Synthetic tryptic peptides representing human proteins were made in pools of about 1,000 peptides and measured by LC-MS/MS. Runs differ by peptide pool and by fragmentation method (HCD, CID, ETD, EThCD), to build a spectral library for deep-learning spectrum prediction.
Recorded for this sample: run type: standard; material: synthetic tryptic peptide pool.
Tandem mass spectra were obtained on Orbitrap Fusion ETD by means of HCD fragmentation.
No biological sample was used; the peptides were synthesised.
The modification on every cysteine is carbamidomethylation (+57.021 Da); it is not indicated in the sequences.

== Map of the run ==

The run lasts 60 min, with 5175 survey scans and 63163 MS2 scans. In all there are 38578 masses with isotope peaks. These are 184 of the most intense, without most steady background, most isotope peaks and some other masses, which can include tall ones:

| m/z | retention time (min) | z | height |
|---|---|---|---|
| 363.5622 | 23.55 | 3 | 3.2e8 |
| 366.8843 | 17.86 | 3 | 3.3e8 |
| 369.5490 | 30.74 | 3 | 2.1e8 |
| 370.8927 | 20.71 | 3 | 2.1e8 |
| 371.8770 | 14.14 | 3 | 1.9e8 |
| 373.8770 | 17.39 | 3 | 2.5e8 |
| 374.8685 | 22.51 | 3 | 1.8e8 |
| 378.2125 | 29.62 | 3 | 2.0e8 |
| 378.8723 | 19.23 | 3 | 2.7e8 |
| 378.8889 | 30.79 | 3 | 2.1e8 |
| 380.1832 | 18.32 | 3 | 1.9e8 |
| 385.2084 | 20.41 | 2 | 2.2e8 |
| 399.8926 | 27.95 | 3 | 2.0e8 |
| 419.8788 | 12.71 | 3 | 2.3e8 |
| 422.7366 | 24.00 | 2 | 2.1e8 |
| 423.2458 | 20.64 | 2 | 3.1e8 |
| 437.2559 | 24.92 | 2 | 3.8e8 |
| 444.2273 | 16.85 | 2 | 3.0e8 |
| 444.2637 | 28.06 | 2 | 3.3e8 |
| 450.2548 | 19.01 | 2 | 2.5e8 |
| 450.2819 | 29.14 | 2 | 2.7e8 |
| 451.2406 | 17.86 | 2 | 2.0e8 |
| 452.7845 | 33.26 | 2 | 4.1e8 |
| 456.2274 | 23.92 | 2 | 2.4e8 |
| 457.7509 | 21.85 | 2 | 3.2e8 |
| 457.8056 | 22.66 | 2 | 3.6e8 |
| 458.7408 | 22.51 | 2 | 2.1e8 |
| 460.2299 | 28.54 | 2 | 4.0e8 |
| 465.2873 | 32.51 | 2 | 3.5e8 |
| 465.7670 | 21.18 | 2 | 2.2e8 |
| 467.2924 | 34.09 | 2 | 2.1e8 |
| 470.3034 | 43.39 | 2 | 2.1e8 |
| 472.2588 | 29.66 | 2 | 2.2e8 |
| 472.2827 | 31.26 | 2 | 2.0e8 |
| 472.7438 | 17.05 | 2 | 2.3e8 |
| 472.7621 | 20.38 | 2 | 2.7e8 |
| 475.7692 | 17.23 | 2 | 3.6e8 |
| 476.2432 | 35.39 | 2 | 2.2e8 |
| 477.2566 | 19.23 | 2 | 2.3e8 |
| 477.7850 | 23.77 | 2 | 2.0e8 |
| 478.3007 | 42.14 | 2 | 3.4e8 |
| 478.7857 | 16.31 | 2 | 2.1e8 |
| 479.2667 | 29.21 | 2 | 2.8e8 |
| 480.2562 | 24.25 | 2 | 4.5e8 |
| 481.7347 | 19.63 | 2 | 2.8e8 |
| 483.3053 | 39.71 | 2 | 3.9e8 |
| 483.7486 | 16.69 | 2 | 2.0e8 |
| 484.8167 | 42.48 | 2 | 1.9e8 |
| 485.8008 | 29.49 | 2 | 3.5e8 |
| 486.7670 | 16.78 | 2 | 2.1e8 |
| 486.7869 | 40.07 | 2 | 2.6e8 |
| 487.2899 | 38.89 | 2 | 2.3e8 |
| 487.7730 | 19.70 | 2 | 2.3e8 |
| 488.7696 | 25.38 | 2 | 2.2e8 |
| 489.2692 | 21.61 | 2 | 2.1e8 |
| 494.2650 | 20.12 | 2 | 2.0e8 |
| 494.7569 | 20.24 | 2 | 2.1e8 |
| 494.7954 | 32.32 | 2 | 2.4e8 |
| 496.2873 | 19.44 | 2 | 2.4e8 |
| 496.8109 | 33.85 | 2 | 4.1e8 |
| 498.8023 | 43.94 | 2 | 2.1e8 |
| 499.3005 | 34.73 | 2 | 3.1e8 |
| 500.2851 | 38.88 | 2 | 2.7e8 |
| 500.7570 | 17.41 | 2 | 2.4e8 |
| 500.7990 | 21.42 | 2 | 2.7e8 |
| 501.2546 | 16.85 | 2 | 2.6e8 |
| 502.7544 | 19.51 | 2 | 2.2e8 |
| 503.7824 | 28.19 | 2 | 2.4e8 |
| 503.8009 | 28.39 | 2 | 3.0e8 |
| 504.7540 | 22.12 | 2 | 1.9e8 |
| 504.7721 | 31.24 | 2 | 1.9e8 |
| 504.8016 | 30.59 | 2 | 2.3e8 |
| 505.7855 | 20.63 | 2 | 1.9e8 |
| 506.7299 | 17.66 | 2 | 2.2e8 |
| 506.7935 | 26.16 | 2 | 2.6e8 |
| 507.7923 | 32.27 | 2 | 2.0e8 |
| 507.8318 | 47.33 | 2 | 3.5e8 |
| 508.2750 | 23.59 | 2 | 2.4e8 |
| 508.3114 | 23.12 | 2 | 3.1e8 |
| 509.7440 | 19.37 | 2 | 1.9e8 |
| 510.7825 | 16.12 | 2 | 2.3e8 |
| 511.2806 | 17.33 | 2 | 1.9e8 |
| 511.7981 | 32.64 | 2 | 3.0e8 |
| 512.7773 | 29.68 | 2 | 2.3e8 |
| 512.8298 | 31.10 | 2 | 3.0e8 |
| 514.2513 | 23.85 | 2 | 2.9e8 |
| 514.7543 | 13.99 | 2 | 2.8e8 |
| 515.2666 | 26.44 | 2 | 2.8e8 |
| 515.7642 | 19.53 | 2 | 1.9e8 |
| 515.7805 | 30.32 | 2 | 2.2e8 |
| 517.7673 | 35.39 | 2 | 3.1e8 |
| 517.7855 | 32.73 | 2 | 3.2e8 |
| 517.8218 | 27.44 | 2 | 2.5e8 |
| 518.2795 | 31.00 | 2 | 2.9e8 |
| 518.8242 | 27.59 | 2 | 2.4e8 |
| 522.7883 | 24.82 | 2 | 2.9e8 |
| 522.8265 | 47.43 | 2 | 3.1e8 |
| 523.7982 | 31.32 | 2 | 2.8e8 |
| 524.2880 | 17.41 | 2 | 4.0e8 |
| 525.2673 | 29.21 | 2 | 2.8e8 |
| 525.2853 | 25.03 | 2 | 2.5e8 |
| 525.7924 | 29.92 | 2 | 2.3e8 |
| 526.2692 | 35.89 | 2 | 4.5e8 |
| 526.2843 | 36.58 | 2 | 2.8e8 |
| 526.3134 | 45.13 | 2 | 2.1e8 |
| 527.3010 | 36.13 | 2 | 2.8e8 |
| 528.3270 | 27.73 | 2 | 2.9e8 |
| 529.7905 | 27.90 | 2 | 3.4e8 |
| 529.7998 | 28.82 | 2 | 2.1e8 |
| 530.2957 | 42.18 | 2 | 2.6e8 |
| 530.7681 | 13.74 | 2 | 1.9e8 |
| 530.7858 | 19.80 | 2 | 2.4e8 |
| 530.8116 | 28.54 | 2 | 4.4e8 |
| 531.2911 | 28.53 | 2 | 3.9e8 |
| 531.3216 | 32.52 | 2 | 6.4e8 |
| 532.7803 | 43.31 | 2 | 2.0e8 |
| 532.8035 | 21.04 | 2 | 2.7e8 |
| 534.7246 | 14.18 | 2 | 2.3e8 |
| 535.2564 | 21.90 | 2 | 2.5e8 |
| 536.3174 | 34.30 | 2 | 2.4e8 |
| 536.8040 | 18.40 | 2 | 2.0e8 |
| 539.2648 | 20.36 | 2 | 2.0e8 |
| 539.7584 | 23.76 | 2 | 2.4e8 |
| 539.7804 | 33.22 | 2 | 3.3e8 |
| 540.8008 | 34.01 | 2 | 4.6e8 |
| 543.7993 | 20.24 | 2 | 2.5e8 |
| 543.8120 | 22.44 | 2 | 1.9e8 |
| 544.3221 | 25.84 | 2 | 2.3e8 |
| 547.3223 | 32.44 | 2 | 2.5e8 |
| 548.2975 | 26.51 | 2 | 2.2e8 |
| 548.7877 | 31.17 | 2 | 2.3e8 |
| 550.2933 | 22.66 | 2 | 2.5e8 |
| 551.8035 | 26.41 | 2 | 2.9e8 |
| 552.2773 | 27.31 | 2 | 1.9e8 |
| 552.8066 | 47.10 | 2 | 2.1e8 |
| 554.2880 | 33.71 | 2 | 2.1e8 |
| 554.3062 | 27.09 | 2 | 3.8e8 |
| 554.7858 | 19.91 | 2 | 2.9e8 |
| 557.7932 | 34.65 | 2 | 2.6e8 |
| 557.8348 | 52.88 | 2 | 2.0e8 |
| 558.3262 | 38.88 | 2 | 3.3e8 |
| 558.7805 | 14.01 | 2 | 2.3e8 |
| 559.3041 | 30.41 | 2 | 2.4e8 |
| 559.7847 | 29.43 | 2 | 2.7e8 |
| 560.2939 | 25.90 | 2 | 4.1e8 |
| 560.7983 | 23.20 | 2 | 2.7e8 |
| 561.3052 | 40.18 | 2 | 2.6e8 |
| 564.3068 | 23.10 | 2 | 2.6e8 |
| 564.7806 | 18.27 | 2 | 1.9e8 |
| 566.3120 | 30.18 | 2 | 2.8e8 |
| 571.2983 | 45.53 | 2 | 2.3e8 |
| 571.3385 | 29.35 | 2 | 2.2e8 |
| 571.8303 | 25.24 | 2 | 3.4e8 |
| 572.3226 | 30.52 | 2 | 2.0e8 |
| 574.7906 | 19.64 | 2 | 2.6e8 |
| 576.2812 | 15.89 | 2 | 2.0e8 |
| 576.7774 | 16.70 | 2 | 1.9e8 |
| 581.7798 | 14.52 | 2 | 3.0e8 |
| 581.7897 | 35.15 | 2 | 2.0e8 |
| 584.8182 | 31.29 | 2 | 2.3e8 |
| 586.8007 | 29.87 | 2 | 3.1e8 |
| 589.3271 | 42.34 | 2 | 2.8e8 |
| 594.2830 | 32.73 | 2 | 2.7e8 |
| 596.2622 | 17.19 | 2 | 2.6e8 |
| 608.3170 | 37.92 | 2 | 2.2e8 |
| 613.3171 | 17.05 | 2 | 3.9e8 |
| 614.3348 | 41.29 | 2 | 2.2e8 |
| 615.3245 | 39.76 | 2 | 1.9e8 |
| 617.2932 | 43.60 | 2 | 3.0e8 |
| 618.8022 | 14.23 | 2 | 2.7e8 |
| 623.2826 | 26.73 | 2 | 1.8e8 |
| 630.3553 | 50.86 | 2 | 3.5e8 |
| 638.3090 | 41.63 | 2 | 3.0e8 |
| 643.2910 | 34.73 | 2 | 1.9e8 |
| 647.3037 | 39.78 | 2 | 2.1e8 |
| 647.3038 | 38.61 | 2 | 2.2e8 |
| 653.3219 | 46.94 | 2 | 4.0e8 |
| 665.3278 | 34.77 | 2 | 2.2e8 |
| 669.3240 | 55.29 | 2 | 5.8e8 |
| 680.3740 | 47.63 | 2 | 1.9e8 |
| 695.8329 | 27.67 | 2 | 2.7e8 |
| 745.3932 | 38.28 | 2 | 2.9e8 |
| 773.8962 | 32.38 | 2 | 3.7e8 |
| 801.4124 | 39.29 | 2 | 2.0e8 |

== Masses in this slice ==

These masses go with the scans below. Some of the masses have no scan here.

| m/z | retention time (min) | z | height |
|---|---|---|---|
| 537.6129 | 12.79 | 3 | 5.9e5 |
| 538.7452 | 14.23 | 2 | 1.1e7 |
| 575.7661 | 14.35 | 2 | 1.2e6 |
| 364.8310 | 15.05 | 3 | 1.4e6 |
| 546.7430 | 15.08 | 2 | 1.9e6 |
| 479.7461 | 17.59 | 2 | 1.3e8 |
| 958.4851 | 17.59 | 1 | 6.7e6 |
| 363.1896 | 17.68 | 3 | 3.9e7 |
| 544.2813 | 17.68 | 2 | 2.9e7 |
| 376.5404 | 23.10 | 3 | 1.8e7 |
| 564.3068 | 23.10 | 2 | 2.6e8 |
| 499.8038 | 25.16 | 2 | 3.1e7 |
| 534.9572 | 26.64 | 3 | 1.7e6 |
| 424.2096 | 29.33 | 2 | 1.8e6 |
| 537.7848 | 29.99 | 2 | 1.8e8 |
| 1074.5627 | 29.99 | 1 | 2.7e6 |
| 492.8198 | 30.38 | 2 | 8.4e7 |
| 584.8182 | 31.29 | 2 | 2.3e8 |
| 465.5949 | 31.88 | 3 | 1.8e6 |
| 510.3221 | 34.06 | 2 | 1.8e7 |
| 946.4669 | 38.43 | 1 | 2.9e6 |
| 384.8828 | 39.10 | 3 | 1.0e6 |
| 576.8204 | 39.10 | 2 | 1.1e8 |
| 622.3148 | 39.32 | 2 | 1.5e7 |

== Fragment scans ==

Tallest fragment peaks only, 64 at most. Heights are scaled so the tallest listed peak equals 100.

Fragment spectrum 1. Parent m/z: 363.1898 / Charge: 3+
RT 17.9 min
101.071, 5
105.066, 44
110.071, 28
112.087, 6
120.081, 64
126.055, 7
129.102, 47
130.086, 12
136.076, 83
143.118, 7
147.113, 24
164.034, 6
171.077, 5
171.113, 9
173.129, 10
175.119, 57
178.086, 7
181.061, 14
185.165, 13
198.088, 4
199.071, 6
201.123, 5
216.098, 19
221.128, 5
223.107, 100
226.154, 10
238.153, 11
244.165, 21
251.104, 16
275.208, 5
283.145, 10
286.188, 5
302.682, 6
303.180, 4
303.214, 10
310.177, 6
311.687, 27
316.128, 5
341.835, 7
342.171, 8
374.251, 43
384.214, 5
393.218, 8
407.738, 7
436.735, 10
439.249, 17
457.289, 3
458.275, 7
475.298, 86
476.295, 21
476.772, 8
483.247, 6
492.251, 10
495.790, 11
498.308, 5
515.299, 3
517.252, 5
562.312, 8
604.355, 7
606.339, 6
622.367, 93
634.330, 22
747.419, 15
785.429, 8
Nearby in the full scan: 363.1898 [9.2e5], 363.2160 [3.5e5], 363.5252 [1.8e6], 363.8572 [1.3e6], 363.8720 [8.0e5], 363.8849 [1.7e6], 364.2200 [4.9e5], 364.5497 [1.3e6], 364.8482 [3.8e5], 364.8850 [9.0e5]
Best candidate: SQSYFTAKR
Est. probability: 99%
Peak assignments: y1 (175.119); y2 (303.214); y3 (374.251); y4 (475.298); y4²⁺ (238.153); y5 (622.367); y5²⁺ (311.687); y6 (785.429); y6²⁺ (393.218); y7²⁺ (436.735); b2 (216.098); y2-NH3 (286.188); y4-H2O (457.289); y4-NH3 (458.275); y5-H2O (604.355); y5-H2O²⁺ (302.682); y6-H2O²⁺ (384.214); y8-NH3²⁺ (492.251); b2-H2O (198.088); b2-NH3 (199.071); int(SY-CO) (223.107); int(SY) (251.104); immonium Q (101.071); immonium R-NH3 (112.087); immonium F (120.081); immonium Y (136.076); y5-H2O²⁺+i (303.180); y4+i (476.295)

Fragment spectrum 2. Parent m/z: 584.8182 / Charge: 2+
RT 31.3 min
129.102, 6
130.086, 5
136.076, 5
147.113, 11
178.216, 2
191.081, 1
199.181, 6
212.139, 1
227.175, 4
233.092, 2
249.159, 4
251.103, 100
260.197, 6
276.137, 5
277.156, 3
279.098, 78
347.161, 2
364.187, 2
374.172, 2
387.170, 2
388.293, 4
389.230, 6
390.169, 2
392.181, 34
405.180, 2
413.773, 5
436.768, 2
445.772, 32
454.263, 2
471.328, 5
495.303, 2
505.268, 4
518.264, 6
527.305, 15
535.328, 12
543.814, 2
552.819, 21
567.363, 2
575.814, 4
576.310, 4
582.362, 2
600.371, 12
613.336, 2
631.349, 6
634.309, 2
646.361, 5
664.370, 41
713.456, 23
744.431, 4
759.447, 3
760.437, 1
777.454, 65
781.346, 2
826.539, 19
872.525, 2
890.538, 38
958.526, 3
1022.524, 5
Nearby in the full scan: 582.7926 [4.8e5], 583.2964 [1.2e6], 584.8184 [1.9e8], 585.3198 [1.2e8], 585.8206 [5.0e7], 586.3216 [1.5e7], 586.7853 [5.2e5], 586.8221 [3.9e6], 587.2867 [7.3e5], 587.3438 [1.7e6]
Best candidate: DYLLEM[Oxidation]KLK
Est. probability: 99%
Peak assignments: y1 (147.113); y2 (260.197); y3 (388.293); y4 (535.328); y5 (664.370); y6 (777.454); y6²⁺ (389.230); y7 (890.538); y7²⁺ (445.772); y8²⁺ (527.305); b2 (279.098); b3 (392.181); b4 (505.268); b5 (634.309); b6 (781.346); b8 (1022.524); y1-H2O (129.102); y1-NH3 (130.086); y4-CH4SO (471.328); y5-CH4SO (600.371); y5-H2O (646.361); y6-CH4SO (713.456); y6-H2O (759.447); y7-CH4SO (826.539); y7-H2O (872.525); y7-CH4SO²⁺ (413.773); y7-H2O²⁺ (436.768); y8-CH4SO²⁺ (495.303); b3-H2O (374.172); b8-CH4SO (958.526); a2 (251.103); a3 (364.187); prec-CH4SO²⁺ (552.819); prec-H2O²⁺ (575.814); prec-NH3²⁺ (576.310); int(LL-CO) (199.181); int(LL) (227.175); int(YL-CO) (249.159); int(M[Oxidation]K) (276.137); int(YL) (277.156); int(EM[Oxidation]K-H2O) (387.170); int(LEM[Oxidation]) (390.169); int(EM[Oxidation]K) (405.180); int(LEM[Oxidation]K) (518.264); immonium Y (136.076)

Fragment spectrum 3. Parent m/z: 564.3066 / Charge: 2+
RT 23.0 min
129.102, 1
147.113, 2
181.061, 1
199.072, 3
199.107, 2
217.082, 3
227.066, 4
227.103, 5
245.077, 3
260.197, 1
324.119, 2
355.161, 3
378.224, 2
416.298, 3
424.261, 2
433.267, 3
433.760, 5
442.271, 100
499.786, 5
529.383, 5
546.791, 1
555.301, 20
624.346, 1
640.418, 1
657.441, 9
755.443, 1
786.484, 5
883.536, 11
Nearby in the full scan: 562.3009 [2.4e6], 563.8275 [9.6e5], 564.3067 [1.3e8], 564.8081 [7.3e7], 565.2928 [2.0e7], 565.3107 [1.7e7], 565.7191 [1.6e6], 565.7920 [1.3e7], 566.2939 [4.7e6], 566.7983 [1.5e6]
Best candidate: EDPEQLRLK
Est. probability: 99%
Peak assignments: y1 (147.113); y2 (260.197); y3 (416.298); y4 (529.383); y5 (657.441); y6 (786.484); y7 (883.536); y7²⁺ (442.271); y8²⁺ (499.786); b2 (245.077); y1-H2O (129.102); y5-NH3 (640.418); y7-H2O²⁺ (433.267); y7-NH3²⁺ (433.760); b2-H2O (227.066); b3-H2O (324.119); a2 (217.082); prec-H2O²⁺ (555.301); int(PE-CO) (199.107); int(PE) (227.103); int(PEQ) (355.161); int(PEQLR) (624.346)

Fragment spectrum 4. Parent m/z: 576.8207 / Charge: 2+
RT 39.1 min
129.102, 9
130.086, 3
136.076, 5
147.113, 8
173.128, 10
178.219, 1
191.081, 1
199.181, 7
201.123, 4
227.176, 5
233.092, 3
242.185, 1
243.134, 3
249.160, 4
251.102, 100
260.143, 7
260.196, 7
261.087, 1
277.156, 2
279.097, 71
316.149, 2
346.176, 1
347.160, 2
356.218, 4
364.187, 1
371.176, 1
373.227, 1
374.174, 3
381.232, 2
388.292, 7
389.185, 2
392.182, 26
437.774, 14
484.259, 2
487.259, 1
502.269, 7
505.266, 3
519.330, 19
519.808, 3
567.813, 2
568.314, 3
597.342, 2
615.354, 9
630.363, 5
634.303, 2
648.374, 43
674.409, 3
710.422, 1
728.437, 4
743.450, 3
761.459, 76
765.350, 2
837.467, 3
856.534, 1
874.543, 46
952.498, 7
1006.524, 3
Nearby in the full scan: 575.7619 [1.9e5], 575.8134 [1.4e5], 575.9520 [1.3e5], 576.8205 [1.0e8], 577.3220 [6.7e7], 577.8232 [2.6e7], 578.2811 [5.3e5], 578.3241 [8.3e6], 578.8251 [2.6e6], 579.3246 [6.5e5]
Compared with scan 2, this peptide measures about 16.00 Da lighter. Recurring here: that scan's b2, b3, b4, b5, y1, y2 and y3. Shifted by that mass: scan 2's b6 to 765.350, b8 to 1006.524, y4 to 519.330, y5 to 648.374, y6 to 761.459.
Best candidate: DYLLEMKLK
Est. probability: 99%
Peak assignments: y1 (147.113); y2 (260.196); y3 (388.292); y4 (519.330); y5 (648.374); y6 (761.459); y6²⁺ (381.232); y7 (874.543); y7²⁺ (437.774); b2 (279.097); b3 (392.182); b4 (505.266); b5 (634.303); b6 (765.350); b8 (1006.524); y1-H2O (129.102); y1-NH3 (130.086); y2-H2O (242.185); y5-H2O (630.363); y6-H2O (743.450); y7-H2O (856.534); b2-H2O (261.087); b3-H2O (374.174); b4-H2O (487.259); a2 (251.102); a3 (364.187); prec-H2O²⁺ (567.813); int(LL-CO) (199.181); int(LL) (227.176); int(LE) (243.134); int(YL-CO) (249.160); int(MK) (260.143); int(YL) (277.156); int(LLE) (356.218); int(EMK-H2O) (371.176); int(MKL) (373.227); int(EMK) (389.185); int(LEMK) (502.269); immonium Y (136.076)

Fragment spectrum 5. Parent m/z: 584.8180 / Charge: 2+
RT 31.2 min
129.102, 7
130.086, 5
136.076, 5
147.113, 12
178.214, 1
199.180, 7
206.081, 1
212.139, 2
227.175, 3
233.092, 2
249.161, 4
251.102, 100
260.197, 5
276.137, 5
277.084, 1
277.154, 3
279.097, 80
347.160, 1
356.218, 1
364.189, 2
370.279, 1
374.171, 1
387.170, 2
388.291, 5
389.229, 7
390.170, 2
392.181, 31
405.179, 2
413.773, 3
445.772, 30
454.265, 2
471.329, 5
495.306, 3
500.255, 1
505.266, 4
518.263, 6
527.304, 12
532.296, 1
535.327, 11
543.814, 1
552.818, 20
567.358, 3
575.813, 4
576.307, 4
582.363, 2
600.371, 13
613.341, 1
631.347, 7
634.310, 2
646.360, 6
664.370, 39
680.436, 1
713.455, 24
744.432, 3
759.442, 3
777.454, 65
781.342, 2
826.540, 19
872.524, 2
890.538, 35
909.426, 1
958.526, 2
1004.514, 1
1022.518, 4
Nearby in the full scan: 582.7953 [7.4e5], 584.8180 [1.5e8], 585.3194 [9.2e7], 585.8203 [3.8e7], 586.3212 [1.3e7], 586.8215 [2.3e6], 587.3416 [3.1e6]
The same precursor as scan 2 and at about the same time. Recurring here: that scan's y3, y4, y5, y6, y6²⁺, y7, y7²⁺ and y8²⁺.
Best candidate: DYLLEM[Oxidation]KLK
Est. probability: 99%
Peak assignments: y1 (147.113); y2 (260.197); y3 (388.291); y4 (535.327); y5 (664.370); y6 (777.454); y6²⁺ (389.229); y7 (890.538); y7²⁺ (445.772); y8²⁺ (527.304); b2 (279.097); b3 (392.181); b4 (505.266); b5 (634.310); b6 (781.342); b8 (1022.518); y1-H2O (129.102); y1-NH3 (130.086); y3-H2O (370.279); y4-CH4SO (471.329); y5-CH4SO (600.371); y5-H2O (646.360); y6-CH4SO (713.455); y6-H2O (759.442); y7-CH4SO (826.540); y7-H2O (872.524); y7-CH4SO²⁺ (413.773); y8-CH4SO²⁺ (495.306); b3-H2O (374.171); b8-CH4SO (958.526); b8-H2O (1004.514); a2 (251.102); a3 (364.189); prec-CH4SO²⁺ (552.818); prec-H2O²⁺ (575.813); prec-NH3²⁺ (576.307); int(LL-CO) (199.180); int(LL) (227.175); int(YL-CO) (249.161); int(M[Oxidation]K) (276.137); int(EM[Oxidation]) (277.084); int(YL) (277.154); int(LLE) (356.218); int(EM[Oxidation]K-H2O) (387.170); int(LEM[Oxidation]) (390.170); int(EM[Oxidation]K) (405.179); int(LEM[Oxidation]K) (518.263); immonium Y (136.076)

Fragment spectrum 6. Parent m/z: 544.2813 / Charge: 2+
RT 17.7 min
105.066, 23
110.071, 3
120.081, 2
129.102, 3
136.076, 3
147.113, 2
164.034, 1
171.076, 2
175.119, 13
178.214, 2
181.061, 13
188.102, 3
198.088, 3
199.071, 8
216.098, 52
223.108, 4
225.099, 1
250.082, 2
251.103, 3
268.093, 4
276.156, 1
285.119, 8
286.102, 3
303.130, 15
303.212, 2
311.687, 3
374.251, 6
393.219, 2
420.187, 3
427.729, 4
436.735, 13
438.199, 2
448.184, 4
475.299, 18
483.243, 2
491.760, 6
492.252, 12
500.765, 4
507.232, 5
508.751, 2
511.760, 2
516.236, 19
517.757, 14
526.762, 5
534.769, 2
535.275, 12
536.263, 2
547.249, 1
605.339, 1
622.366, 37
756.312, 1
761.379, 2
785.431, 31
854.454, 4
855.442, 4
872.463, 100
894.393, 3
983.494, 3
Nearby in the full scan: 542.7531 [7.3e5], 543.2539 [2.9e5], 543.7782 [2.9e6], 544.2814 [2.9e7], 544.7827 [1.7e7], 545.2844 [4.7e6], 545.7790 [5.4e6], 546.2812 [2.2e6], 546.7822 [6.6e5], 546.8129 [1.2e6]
Same neutral mass as scan 1, at another charge and at about the same time. Shared peaks include that scan's y2, y3, y4, y5, y5²⁺, y6, y6²⁺ and y7²⁺.
Best candidate: SQSYFTAKR
Est. probability: 99%
Peak assignments: y1 (175.119); y2 (303.212); y3 (374.251); y4 (475.299); y5 (622.366); y5²⁺ (311.687); y6 (785.431); y6²⁺ (393.219); y7 (872.463); y7²⁺ (436.735); y8²⁺ (500.765); b2 (216.098); b3 (303.130); y5-NH3 (605.339); y7-H2O (854.454); y7-NH3 (855.442); y7-H2O²⁺ (427.729); y8-NH3 (983.494); y8-H2O²⁺ (491.760); y8-NH3²⁺ (492.252); b2-H2O (198.088); b2-NH3 (199.071); b3-H2O (285.119); b3-NH3 (286.102); b4-H2O (448.184); a2 (188.102); prec-H2O²⁺ (535.275); int(SY-CO) (223.108); int(SY) (251.103); immonium F (120.081); immonium Y (136.076)

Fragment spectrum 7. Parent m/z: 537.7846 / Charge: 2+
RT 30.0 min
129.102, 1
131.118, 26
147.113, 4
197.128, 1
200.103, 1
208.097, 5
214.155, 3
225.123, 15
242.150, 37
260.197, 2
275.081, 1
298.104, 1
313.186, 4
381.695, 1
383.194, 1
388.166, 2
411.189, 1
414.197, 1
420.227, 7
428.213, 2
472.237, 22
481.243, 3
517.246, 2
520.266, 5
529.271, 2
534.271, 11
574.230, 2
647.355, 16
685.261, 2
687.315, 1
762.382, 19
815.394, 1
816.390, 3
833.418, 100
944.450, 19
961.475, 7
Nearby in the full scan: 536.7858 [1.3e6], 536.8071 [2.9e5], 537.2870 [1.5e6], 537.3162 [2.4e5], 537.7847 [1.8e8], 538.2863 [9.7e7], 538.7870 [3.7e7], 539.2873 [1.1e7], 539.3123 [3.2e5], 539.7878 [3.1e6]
Best candidate: LQADLNCLK
Est. probability: 99%
Peak assignments: y1 (147.113); y2 (260.197); y3 (420.227); y4 (534.271); y5 (647.355); y6 (762.382); y6²⁺ (381.695); y7 (833.418); y8 (961.475); y8²⁺ (481.243); b2 (242.150); b3 (313.186); b4 (428.213); y1-H2O (129.102); y4-NH3 (517.246); y7-NH3 (816.390); y8-NH3 (944.450); y8-H2O²⁺ (472.237); b2-NH3 (225.123); b4-NH3 (411.189); a2 (214.155); prec-NH3²⁺ (529.271); int(QA) (200.103); int(NC) (275.081); int(LNC) (388.166); int(ADLN) (414.197)

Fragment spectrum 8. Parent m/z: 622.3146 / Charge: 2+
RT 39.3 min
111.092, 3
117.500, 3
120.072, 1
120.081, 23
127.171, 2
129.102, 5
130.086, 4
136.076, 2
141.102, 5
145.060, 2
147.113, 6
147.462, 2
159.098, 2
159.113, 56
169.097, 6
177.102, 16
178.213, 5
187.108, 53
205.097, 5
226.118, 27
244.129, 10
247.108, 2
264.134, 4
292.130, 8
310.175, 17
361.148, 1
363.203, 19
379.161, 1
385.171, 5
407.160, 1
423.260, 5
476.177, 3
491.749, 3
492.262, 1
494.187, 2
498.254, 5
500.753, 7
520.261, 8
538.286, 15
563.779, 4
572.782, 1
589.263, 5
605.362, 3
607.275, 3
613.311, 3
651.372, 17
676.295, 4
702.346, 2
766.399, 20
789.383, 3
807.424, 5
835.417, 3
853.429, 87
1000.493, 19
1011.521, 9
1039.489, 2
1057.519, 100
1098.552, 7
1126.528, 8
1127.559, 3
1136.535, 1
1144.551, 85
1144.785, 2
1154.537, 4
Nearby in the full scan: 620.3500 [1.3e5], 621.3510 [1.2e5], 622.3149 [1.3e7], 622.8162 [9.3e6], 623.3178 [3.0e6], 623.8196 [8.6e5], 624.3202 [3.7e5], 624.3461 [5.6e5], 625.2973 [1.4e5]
Best candidate: no reliable match

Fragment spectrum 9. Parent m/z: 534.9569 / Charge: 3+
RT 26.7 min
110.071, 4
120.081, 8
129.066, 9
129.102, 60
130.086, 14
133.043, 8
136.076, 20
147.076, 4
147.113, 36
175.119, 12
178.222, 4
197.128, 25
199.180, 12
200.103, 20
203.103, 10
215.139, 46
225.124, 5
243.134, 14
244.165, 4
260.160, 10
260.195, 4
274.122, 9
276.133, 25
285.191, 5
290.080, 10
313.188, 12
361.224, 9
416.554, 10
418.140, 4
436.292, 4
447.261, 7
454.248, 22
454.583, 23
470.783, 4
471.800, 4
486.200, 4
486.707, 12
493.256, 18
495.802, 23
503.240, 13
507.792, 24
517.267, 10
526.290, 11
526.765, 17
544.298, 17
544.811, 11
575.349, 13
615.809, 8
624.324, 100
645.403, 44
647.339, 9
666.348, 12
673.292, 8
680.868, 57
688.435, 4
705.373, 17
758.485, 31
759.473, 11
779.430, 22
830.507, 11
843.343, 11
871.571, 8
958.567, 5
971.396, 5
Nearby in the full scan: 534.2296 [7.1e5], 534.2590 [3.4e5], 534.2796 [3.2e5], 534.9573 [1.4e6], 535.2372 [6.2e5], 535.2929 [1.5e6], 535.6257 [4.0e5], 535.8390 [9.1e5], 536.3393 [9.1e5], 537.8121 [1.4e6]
Best candidate: EIICEQAAIKQATK
Est. probability: 99%
Peak assignments: y1 (147.113); y4 (447.261); y5 (575.349); y6 (688.435); y7 (759.473); y8 (830.507); y9 (958.567); y11²⁺ (624.324); y11³⁺ (416.554); y12²⁺ (680.868); y12³⁺ (454.248); b2 (243.134); y1-H2O (129.102); y1-NH3 (130.086); y9-H2O²⁺ (470.783); y11-NH3²⁺ (615.809); b2-H2O (225.124); a2 (215.139); int(CEQ) (418.140); immonium C(cam) (133.043); y12³⁺+i (454.583)

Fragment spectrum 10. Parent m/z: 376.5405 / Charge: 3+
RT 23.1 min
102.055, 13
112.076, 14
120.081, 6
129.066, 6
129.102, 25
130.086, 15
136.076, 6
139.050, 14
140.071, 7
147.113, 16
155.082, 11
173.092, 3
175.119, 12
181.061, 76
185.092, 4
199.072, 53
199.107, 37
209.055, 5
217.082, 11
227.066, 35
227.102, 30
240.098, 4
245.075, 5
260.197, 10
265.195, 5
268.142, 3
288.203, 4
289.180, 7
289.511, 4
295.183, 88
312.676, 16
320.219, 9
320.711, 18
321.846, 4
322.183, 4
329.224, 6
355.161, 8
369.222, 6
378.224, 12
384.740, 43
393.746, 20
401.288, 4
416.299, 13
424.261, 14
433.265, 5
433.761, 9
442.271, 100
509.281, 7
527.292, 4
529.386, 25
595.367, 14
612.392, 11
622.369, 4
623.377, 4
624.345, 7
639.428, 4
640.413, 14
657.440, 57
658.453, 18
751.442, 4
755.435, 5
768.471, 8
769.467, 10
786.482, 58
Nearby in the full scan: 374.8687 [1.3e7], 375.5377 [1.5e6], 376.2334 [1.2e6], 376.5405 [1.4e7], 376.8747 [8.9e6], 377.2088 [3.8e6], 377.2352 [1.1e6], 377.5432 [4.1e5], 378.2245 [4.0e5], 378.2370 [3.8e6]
The same neutral mass as scan 3, at another charge and at about the same time. Shared peaks include scan 3's b2, y1, y2, y3, y4, y5, y6 and y7²⁺.
Best candidate: EDPEQLRLK
Est. probability: 99%
Peak assignments: y1 (147.113); y2 (260.197); y3 (416.299); y4 (529.386); y4²⁺ (265.195); y5 (657.440); y5²⁺ (329.224); y6 (786.482); y6²⁺ (393.746); y7²⁺ (442.271); y7³⁺ (295.183); b2 (245.075); y1-H2O (129.102); y1-NH3 (130.086); y5-NH3 (640.413); y5-NH3²⁺ (320.711); y6-H2O (768.471); y6-H2O²⁺ (384.740); y7-H2O²⁺ (433.265); y7-NH3²⁺ (433.761); b2-H2O (227.066); a1 (102.055); a2 (217.082); int(PE-CO) (199.107); int(PE) (227.102); int(PEQ) (355.161); int(EQLR) (527.292); int(PEQLR) (624.345); y5+i (658.453)

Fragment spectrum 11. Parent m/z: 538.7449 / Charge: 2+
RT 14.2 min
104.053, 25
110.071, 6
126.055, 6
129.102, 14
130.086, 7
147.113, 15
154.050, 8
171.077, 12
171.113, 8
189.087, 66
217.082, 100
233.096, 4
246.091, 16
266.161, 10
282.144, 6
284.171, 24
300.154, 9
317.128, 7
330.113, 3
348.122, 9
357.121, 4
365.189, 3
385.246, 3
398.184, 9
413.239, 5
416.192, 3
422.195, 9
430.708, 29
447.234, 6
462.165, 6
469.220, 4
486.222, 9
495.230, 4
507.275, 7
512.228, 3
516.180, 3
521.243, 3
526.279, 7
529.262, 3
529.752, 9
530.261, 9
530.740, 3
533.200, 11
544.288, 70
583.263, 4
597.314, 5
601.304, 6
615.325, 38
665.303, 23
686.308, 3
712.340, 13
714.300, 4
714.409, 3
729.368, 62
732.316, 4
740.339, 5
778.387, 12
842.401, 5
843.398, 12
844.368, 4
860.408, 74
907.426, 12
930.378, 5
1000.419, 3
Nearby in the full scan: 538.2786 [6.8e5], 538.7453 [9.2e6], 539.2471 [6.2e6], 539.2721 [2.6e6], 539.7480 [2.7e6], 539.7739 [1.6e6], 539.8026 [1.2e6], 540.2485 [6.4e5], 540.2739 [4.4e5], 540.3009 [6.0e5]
Best candidate: SEMNAPYHK
Est. probability: 99%
Peak assignments: y1 (147.113); y2 (284.171); y3 (447.234); y4 (544.288); y5 (615.325); y6 (729.368); y6²⁺ (365.189); y7 (860.408); y7²⁺ (430.708); y8²⁺ (495.230); b2 (217.082); b3 (348.122); b4 (462.165); b5 (533.200); b8 (930.378); y1-H2O (129.102); y1-NH3 (130.086); y2-H2O (266.161); y4-H2O (526.279); y6-NH3 (712.340); y7-NH3²⁺ (422.195); y8-H2O²⁺ (486.222); b3-H2O (330.113); b5-NH3 (516.180); a2 (189.087); int(MN) (246.091); int(MNA) (317.128); int(PYH) (398.184); int(APYH) (469.220); immonium M (104.053); immonium H (110.071)

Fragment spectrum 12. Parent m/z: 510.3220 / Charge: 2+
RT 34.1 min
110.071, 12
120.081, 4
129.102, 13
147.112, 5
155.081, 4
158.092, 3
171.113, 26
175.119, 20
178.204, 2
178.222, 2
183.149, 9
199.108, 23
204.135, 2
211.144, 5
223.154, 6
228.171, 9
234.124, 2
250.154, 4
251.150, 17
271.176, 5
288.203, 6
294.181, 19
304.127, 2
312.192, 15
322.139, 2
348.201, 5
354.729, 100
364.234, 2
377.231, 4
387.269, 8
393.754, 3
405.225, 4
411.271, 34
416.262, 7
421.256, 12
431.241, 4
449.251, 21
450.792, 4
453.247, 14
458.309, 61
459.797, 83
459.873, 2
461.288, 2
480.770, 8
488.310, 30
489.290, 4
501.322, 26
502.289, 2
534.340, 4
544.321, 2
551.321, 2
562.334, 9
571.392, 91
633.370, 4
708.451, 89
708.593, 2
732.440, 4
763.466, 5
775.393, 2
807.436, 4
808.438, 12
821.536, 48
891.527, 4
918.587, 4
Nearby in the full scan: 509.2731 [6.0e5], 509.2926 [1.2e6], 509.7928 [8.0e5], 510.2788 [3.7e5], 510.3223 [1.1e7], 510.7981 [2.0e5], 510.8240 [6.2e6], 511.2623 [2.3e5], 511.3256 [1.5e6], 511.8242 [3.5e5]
Best candidate: TPLHLAVLR
Est. probability: 99%
Peak assignments: y1 (175.119); y2 (288.203); y3 (387.269); y4 (458.309); y5 (571.392); y6 (708.451); y6²⁺ (354.729); y7 (821.536); y7²⁺ (411.271); y8 (918.587); y8²⁺ (459.797); b2 (199.108); b3 (312.192); b4 (449.251); b5 (562.334); b6 (633.370); b7 (732.440); y1-NH3 (158.092); y2-NH3 (271.176); b3-H2O (294.181); b4-H2O (431.241); b5-H2O (544.321); a2 (171.113); a4 (421.256); a5 (534.340); prec-H2O²⁺ (501.322); int(PL-CO) (183.149); int(PL) (211.144); int(LH-CO) (223.154); int(LH) (251.150); int(PLH) (348.201); int(LHL) (364.234); int(PLHL) (461.288); immonium H (110.071)

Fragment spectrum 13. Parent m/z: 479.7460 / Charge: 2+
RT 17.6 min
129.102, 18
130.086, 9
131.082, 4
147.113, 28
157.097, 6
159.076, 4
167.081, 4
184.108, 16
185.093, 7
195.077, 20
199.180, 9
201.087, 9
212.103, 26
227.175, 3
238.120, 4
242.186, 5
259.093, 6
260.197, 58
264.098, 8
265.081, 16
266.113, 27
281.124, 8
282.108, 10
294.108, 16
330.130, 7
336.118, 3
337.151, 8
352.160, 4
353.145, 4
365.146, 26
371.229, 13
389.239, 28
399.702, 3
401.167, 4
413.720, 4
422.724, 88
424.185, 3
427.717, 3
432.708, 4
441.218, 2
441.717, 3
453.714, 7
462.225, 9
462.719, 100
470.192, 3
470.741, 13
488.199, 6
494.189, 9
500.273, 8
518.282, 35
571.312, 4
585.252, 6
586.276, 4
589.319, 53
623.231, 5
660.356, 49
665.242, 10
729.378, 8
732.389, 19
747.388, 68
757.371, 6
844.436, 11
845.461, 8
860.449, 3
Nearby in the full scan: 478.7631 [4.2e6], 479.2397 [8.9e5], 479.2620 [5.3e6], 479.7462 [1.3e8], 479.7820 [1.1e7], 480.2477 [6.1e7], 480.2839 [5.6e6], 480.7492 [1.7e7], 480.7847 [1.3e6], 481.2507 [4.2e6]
Best candidate: NPSAAEELK
Est. probability: 99%
Peak assignments: y1 (147.113); y2 (260.197); y3 (389.239); y4 (518.282); y5 (589.319); y6 (660.356); y7 (747.388); y8 (844.436); y8²⁺ (422.724); b2 (212.103); y1-H2O (129.102); y1-NH3 (130.086); y2-H2O (242.186); y3-H2O (371.229); y4-H2O (500.273); y5-H2O (571.312); y7-H2O (729.378); y8-H2O²⁺ (413.720); b2-NH3 (195.077); b3-H2O (281.124); b3-NH3 (282.108); b4-H2O (352.160); b4-NH3 (353.145); b5-NH3 (424.185); a2 (184.108); prec-H2O²⁺ (470.741); int(SA-CO) (131.082); int(PS-CO) (157.097); int(SA) (159.076); int(PS-H2O) (167.081); int(PS) (185.093); int(AE) (201.087); int(EE) (259.093); int(AEE) (330.130); int(AAEE) (401.167); int(PSAAEE) (585.252)

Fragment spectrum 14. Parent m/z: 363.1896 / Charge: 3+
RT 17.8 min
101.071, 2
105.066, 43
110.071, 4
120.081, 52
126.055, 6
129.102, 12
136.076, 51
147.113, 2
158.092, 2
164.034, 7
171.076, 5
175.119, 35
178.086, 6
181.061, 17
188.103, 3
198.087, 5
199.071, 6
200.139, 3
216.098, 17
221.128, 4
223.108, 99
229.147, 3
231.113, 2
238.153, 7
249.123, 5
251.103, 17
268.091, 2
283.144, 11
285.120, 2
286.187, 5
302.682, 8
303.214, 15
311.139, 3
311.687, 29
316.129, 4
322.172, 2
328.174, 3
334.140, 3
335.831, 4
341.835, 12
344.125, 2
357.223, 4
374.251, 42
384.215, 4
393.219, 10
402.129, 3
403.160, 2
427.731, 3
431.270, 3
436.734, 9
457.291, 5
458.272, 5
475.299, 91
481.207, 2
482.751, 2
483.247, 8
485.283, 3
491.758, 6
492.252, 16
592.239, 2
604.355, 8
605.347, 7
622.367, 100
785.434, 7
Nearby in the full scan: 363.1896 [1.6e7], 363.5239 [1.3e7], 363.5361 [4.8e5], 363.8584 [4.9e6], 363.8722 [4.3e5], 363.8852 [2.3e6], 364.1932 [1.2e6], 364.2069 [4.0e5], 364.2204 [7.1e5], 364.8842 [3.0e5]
Same precursor as scan 1 and at about the same time. Shared peaks include that scan's y3, y4, y4²⁺, y5, y5²⁺, y6, y6²⁺ and y7²⁺.
Best candidate: SQSYFTAKR
Est. probability: 99%
Peak assignments: y1 (175.119); y2 (303.214); y3 (374.251); y4 (475.299); y4²⁺ (238.153); y5 (622.367); y5²⁺ (311.687); y6 (785.434); y6²⁺ (393.219); y7²⁺ (436.734); b2 (216.098); y1-NH3 (158.092); y2-NH3 (286.187); y3-NH3 (357.223); y4-H2O (457.291); y4-NH3 (458.272); y4-H2O²⁺ (229.147); y5-H2O (604.355); y5-NH3 (605.347); y5-H2O²⁺ (302.682); y6-H2O²⁺ (384.215); y7-H2O²⁺ (427.731); y8-H2O²⁺ (491.758); y8-NH3²⁺ (492.252); b2-H2O (198.087); b2-NH3 (199.071); b3-H2O (285.120); a2 (188.103); int(AK) (200.139); int(FT-CO) (221.128); int(SY-CO) (223.108); int(FT-H2O) (231.113); int(FT) (249.123); int(SY) (251.103); int(YF-CO) (283.144); int(YF) (311.139); immonium Q (101.071); immonium F (120.081); immonium Y (136.076)

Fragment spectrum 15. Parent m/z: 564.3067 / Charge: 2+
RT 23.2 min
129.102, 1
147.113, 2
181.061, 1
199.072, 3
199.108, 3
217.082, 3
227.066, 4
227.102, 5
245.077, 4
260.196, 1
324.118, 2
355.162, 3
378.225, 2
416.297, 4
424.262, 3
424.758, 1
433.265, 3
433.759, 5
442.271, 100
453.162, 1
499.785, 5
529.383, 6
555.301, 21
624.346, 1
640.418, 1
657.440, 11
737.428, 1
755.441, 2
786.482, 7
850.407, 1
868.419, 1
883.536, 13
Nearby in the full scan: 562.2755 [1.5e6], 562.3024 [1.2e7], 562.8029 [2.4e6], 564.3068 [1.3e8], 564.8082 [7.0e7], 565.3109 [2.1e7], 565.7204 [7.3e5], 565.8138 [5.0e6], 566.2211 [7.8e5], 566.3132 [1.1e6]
Same precursor as scan 3 and at about the same time. Recurring here: scan 3's y2, y3, y4, y5, y6, y7, y7²⁺ and y8²⁺.
Best candidate: EDPEQLRLK
Est. probability: 99%
Peak assignments: y1 (147.113); y2 (260.196); y3 (416.297); y4 (529.383); y5 (657.440); y6 (786.482); y7 (883.536); y7²⁺ (442.271); y8²⁺ (499.785); b2 (245.077); b7 (868.419); y1-H2O (129.102); y5-NH3 (640.418); y7-H2O²⁺ (433.265); y7-NH3²⁺ (433.759); b2-H2O (227.066); b3-H2O (324.118); b4-H2O (453.162); b7-H2O (850.407); a2 (217.082); prec-H2O²⁺ (555.301); int(PE-CO) (199.108); int(PE) (227.102); int(PEQ) (355.162); int(PEQLR) (624.346); int(PEQLRL) (737.428)

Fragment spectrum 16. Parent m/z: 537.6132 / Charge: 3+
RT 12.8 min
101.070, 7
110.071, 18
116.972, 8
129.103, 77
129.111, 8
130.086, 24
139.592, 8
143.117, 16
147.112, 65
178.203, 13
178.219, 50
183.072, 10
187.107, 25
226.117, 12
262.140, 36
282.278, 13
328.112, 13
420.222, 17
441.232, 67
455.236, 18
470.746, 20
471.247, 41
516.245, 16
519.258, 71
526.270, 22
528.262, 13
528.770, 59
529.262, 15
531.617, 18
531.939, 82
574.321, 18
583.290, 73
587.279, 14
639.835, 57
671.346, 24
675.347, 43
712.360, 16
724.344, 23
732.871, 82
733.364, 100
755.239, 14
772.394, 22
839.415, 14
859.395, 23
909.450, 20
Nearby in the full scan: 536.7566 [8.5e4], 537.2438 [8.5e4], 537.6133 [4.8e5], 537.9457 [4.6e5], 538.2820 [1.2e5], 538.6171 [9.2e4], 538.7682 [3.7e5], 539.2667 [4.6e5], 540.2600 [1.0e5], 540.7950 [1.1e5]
Best candidate: GLSRQETHQQLADK
Est. probability: 99%
Peak assignments: y1 (147.112); y2 (262.140); y5 (574.321); y7²⁺ (420.222); y8²⁺ (470.746); b6 (671.346); b7 (772.394); b8 (909.450); b8²⁺ (455.236); b9²⁺ (519.258); b10²⁺ (583.290); b11²⁺ (639.835); b12²⁺ (675.347); b13²⁺ (732.871); y1-H2O (129.103); y1-NH3 (130.086); y9-H2O²⁺ (526.270); y12-NH3²⁺ (712.360); b13-NH3²⁺ (724.344); a2 (143.117); prec-H2O³⁺ (531.617); prec-NH3³⁺ (531.939); immonium Q (101.070); immonium H (110.071); immonium R (129.111); b13²⁺+i (733.364)

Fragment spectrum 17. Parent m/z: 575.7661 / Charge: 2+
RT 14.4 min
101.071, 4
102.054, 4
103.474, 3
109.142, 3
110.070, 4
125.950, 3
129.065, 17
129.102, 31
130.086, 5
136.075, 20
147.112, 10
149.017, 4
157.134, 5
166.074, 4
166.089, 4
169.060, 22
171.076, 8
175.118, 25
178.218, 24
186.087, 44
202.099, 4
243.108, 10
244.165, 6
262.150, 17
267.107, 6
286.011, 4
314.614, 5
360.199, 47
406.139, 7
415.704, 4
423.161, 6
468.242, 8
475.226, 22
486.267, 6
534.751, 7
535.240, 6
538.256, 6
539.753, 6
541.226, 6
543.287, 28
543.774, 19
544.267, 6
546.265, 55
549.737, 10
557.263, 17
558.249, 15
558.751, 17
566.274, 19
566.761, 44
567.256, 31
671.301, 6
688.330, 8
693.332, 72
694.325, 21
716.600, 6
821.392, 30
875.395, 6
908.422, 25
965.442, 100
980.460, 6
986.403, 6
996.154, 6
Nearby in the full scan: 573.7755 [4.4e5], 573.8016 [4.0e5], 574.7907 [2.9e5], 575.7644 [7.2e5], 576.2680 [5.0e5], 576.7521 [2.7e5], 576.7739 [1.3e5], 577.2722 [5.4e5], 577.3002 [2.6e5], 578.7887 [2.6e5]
Best candidate: GQGSQFADGQR
Est. probability: 99%
Peak assignments: y1 (175.118); y3 (360.199); y4 (475.226); y5 (546.265); y6 (693.332); y7 (821.392); y8 (908.422); y9 (965.442); b2 (186.087); b3 (243.108); b2-NH3 (169.060); prec-H2O²⁺ (566.761); prec-NH3²⁺ (567.256); immonium Q (101.071); y6+i (694.325)

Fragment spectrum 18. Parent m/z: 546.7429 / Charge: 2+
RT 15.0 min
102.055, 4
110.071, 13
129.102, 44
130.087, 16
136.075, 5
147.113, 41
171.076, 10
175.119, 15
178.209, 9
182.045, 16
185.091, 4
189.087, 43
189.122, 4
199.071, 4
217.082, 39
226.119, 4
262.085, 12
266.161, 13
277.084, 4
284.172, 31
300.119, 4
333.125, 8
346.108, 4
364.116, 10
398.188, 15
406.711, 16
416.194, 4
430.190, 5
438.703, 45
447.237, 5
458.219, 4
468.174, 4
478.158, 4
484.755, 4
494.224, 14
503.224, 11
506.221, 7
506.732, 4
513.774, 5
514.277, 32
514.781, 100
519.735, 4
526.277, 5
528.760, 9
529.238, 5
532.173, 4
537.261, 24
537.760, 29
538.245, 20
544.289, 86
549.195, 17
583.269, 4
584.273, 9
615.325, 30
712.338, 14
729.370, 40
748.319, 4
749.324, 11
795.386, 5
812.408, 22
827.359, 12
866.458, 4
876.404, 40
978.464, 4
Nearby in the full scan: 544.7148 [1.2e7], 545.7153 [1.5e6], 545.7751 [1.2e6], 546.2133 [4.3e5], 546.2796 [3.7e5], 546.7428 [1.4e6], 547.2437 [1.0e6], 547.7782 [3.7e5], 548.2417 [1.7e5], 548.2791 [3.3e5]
Relative to scan 11, this peptide measures about 16.00 Da heavier. The peaks in common include scan 11's b2, y1, y2, y3, y4, y5 and y6. Moved by the same mass, divided by the ion's charge: scan 11's b3 to 364.116, b4 to 478.158, b5 to 549.195, y7 to 876.404, y7²⁺ to 438.703.
Best candidate: SEM[Oxidation]NAPYHK
Est. probability: 99%
Peak assignments: y1 (147.113); y2 (284.172); y3 (447.237); y4 (544.289); y5 (615.325); y6 (729.370); y7 (876.404); y7²⁺ (438.703); y8²⁺ (503.224); b2 (217.082); b3 (364.116); b4 (478.158); b5 (549.195); y1-H2O (129.102); y1-NH3 (130.087); y2-H2O (266.161); y4-H2O (526.277); y6-NH3 (712.338); y7-CH4SO (812.408); y7-CH4SO²⁺ (406.711); y7-NH3²⁺ (430.190); y8-H2O²⁺ (494.224); b2-H2O (199.071); b3-CH4SO (300.119); b3-H2O (346.108); b5-NH3 (532.173); a2 (189.087); int(M[Oxidation]N) (262.085); int(EM[Oxidation]) (277.084); int(M[Oxidation]NA) (333.125); int(PYH) (398.188); immonium E (102.055); immonium H (110.071); immonium Y (136.075)

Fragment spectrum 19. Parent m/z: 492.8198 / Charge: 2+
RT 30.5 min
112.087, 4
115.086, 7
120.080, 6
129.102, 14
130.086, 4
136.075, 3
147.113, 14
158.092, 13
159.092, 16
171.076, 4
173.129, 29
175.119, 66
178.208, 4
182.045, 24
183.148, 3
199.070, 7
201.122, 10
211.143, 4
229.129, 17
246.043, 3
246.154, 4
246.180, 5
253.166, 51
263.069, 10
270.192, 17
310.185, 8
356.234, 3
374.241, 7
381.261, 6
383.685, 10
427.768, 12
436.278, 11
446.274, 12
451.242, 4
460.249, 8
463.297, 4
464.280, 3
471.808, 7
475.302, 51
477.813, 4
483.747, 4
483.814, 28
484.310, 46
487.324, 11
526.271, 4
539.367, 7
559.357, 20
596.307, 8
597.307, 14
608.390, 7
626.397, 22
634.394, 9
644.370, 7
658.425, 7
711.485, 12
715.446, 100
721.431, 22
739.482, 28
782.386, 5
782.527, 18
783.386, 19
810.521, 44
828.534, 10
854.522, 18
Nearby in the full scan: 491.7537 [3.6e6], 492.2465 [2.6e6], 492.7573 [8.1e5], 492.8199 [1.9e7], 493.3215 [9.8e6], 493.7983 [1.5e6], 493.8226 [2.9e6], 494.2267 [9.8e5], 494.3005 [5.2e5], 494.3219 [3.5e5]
Best candidate: LRGVLSLAR
Est. probability: 99%
Peak assignments: y1 (175.119); y2 (246.154); y4 (446.274); y5 (559.357); y6 (658.425); y7 (715.446); y8²⁺ (436.278); b2 (270.192); b5 (539.367); b6 (626.397); b7 (739.482); b8 (810.521); y1-NH3 (158.092); y2-NH3 (229.129); y8-NH3 (854.522); y8-NH3²⁺ (427.768); b2-NH3 (253.166); b3-NH3 (310.185); b6-H2O (608.390); a7 (711.485); a8 (782.527); prec-H2O²⁺ (483.814); prec-NH3²⁺ (484.310); int(LS-CO) (173.129); int(LS) (201.122); immonium R-NH3 (112.087)

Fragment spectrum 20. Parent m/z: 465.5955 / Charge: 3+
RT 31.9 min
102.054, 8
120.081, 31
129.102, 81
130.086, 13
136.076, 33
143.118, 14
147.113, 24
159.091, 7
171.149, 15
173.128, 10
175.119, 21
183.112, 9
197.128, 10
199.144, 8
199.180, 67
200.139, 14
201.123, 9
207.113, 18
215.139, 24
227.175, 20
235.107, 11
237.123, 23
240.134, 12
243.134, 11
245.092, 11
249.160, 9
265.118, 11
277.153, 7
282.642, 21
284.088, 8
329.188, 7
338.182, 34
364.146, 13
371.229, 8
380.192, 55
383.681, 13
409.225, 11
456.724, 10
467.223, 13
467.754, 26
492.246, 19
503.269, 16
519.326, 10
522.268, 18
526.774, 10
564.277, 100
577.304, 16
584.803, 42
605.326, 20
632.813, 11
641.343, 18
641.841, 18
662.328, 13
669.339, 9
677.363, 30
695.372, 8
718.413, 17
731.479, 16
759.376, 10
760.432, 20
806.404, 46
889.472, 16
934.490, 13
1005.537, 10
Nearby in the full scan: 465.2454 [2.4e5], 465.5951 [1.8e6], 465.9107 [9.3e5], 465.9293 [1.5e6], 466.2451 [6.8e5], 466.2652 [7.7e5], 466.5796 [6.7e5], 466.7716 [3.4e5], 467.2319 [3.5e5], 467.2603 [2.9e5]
Best candidate: LLYAKEIPEYR
Est. probability: 99%
Peak assignments: y1 (175.119); y2 (338.182); y3 (467.223); y4 (564.277); y4²⁺ (282.642); y5 (677.363); y6 (806.404); y7 (934.490); y7²⁺ (467.754); y8 (1005.537); y8²⁺ (503.269); y9²⁺ (584.803); y10²⁺ (641.343); b2 (227.175); b6 (718.413); a2 (199.180); int(AK) (200.139); int(YA-CO) (207.113); int(EI-CO) (215.139); int(YA) (235.107); int(EI) (243.134); int(LY-CO) (249.160); int(LY) (277.153); int(KEI) (371.229); int(YAKE) (492.246); immonium E (102.054); immonium Y (136.076); y10²⁺+i (641.841)

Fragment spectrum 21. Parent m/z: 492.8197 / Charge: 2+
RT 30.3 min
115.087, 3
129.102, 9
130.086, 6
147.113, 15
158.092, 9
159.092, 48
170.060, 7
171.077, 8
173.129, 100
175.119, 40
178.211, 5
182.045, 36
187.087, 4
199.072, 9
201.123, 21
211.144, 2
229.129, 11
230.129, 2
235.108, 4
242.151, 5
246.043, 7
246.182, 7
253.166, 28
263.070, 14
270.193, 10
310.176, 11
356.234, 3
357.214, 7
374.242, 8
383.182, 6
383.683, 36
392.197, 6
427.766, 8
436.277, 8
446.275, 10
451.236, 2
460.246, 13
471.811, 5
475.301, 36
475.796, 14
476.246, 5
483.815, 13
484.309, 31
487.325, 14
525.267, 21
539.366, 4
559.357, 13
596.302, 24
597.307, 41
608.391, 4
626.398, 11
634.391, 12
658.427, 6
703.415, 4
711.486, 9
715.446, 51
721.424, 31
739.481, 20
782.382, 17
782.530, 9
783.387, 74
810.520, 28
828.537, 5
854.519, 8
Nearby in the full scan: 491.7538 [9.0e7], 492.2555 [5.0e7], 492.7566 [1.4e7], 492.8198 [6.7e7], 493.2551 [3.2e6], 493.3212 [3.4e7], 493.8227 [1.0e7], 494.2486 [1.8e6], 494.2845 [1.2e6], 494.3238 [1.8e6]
The same precursor as scan 19 and at about the same time. Shared peaks include that scan's b7, b8, y1, y4, y5, y6, y7 and y8²⁺.
Best candidate: LRGVLSLAR
Est. probability: 99%
Peak assignments: y1 (175.119); y4 (446.275); y5 (559.357); y6 (658.427); y7 (715.446); y8²⁺ (436.277); b2 (270.193); b5 (539.366); b6 (626.398); b7 (739.481); b8 (810.520); y1-NH3 (158.092); y2-NH3 (229.129); y8-NH3 (854.519); y8-NH3²⁺ (427.766); b2-NH3 (253.166); b6-H2O (608.391); a7 (711.486); a8 (782.530); prec-H2O²⁺ (483.815); prec-NH3²⁺ (484.309); int(GVLS) (357.214); y2-NH3+i (230.129)

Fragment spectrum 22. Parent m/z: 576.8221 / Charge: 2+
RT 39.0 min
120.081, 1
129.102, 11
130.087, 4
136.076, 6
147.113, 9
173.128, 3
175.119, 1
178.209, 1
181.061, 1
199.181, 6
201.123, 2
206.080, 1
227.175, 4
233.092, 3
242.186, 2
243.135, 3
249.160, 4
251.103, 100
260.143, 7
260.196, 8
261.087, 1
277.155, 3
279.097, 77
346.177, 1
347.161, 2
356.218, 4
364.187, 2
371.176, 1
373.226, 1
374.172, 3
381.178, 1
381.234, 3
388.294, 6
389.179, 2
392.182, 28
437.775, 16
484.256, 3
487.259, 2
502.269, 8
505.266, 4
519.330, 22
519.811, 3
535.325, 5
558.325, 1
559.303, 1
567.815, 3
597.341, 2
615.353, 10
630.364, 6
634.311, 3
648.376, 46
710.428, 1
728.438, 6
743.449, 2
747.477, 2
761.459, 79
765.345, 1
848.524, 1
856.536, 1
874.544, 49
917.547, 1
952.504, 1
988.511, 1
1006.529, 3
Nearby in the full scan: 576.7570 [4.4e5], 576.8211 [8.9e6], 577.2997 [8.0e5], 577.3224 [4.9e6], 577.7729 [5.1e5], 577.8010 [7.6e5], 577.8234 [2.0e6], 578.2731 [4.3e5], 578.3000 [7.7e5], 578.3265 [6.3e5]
The same precursor as scan 4 and at about the same time. Shared peaks include scan 4's y2, y3, y4, y5, y6, y6²⁺, y7 and y7²⁺.
Best candidate: DYLLEMKLK
Est. probability: 99%
Peak assignments: y1 (147.113); y2 (260.196); y3 (388.294); y4 (519.330); y5 (648.376); y6 (761.459); y6²⁺ (381.234); y7 (874.544); y7²⁺ (437.775); b2 (279.097); b3 (392.182); b4 (505.266); b5 (634.311); b6 (765.345); b8 (1006.529); y1-H2O (129.102); y1-NH3 (130.087); y2-H2O (242.186); y5-H2O (630.364); y6-H2O (743.449); y7-H2O (856.536); b2-H2O (261.087); b3-H2O (374.172); b4-H2O (487.259); b8-H2O (988.511); a2 (251.103); a3 (364.187); prec-H2O²⁺ (567.815); int(LL-CO) (199.181); int(LL) (227.175); int(LE) (243.135); int(YL-CO) (249.160); int(MK) (260.143); int(YL) (277.155); int(LLE) (356.218); int(EMK-H2O) (371.176); int(MKL) (373.226); int(EMK) (389.179); int(LEMK) (502.269); immonium Y (136.076)

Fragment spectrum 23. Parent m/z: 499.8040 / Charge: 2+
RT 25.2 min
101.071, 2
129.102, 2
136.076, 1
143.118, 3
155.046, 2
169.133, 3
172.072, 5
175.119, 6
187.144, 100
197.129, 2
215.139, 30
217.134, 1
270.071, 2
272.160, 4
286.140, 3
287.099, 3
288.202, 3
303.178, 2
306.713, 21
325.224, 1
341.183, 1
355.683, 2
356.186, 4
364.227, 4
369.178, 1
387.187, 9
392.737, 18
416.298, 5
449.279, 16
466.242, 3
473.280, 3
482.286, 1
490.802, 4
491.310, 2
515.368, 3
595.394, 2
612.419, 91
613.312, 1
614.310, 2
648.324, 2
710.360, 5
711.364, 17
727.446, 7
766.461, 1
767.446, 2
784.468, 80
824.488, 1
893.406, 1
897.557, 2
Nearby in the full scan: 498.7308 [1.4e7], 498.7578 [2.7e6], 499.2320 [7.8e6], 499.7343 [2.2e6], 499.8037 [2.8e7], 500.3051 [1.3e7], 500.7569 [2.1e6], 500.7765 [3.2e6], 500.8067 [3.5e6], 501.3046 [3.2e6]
Best candidate: TLGDPVKIR
Est. probability: 99%
Peak assignments: y1 (175.119); y2 (288.202); y3 (416.298); y4 (515.368); y5 (612.419); y5²⁺ (306.713); y6 (727.446); y6²⁺ (364.227); y7 (784.468); y7²⁺ (392.737); y8 (897.557); y8²⁺ (449.279); b2 (215.139); b3 (272.160); b4 (387.187); b8 (824.488); y5-NH3 (595.394); y7-H2O (766.461); y7-NH3 (767.446); b2-H2O (197.129); b4-H2O (369.178); a2 (187.144); prec-H2O²⁺ (490.802); int(LGD) (286.140); int(PVK) (325.224); prec-H2O²⁺+i (491.310)
Probable second peptide in the scan: NGDPFYAGR [z=2] - b2 (172.072); b3 (287.099); y3 (303.178); y4 (466.242); y5 (613.312); y6 (710.360)

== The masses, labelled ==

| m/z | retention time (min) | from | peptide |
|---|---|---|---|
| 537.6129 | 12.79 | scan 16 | GLSRQETHQQLADK |
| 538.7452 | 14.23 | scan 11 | SEMNAPYHK |
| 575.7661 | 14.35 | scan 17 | GQGSQFADGQR |
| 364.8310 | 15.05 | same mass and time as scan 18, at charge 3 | SEM[Oxidation]NAPYHK |
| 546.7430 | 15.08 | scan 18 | SEM[Oxidation]NAPYHK |
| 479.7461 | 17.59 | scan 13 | NPSAAEELK |
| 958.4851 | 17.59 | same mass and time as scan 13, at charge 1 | NPSAAEELK |
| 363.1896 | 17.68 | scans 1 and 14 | SQSYFTAKR |
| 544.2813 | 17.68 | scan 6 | SQSYFTAKR |
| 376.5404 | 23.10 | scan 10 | EDPEQLRLK |
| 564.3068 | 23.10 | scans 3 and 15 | EDPEQLRLK |
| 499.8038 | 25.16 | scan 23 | TLGDPVKIR |
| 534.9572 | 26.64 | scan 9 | EIICEQAAIKQATK |
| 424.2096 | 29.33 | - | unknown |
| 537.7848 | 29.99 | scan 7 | LQADLNCLK |
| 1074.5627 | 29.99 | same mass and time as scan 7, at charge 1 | LQADLNCLK |
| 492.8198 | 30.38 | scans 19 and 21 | LRGVLSLAR |
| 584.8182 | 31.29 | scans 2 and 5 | DYLLEM[Oxidation]KLK |
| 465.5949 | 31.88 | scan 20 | LLYAKEIPEYR |
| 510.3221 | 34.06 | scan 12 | TPLHLAVLR |
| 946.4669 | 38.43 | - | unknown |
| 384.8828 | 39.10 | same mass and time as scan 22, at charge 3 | DYLLEMKLK |
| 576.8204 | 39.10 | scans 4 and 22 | DYLLEMKLK |
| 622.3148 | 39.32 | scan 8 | unknown |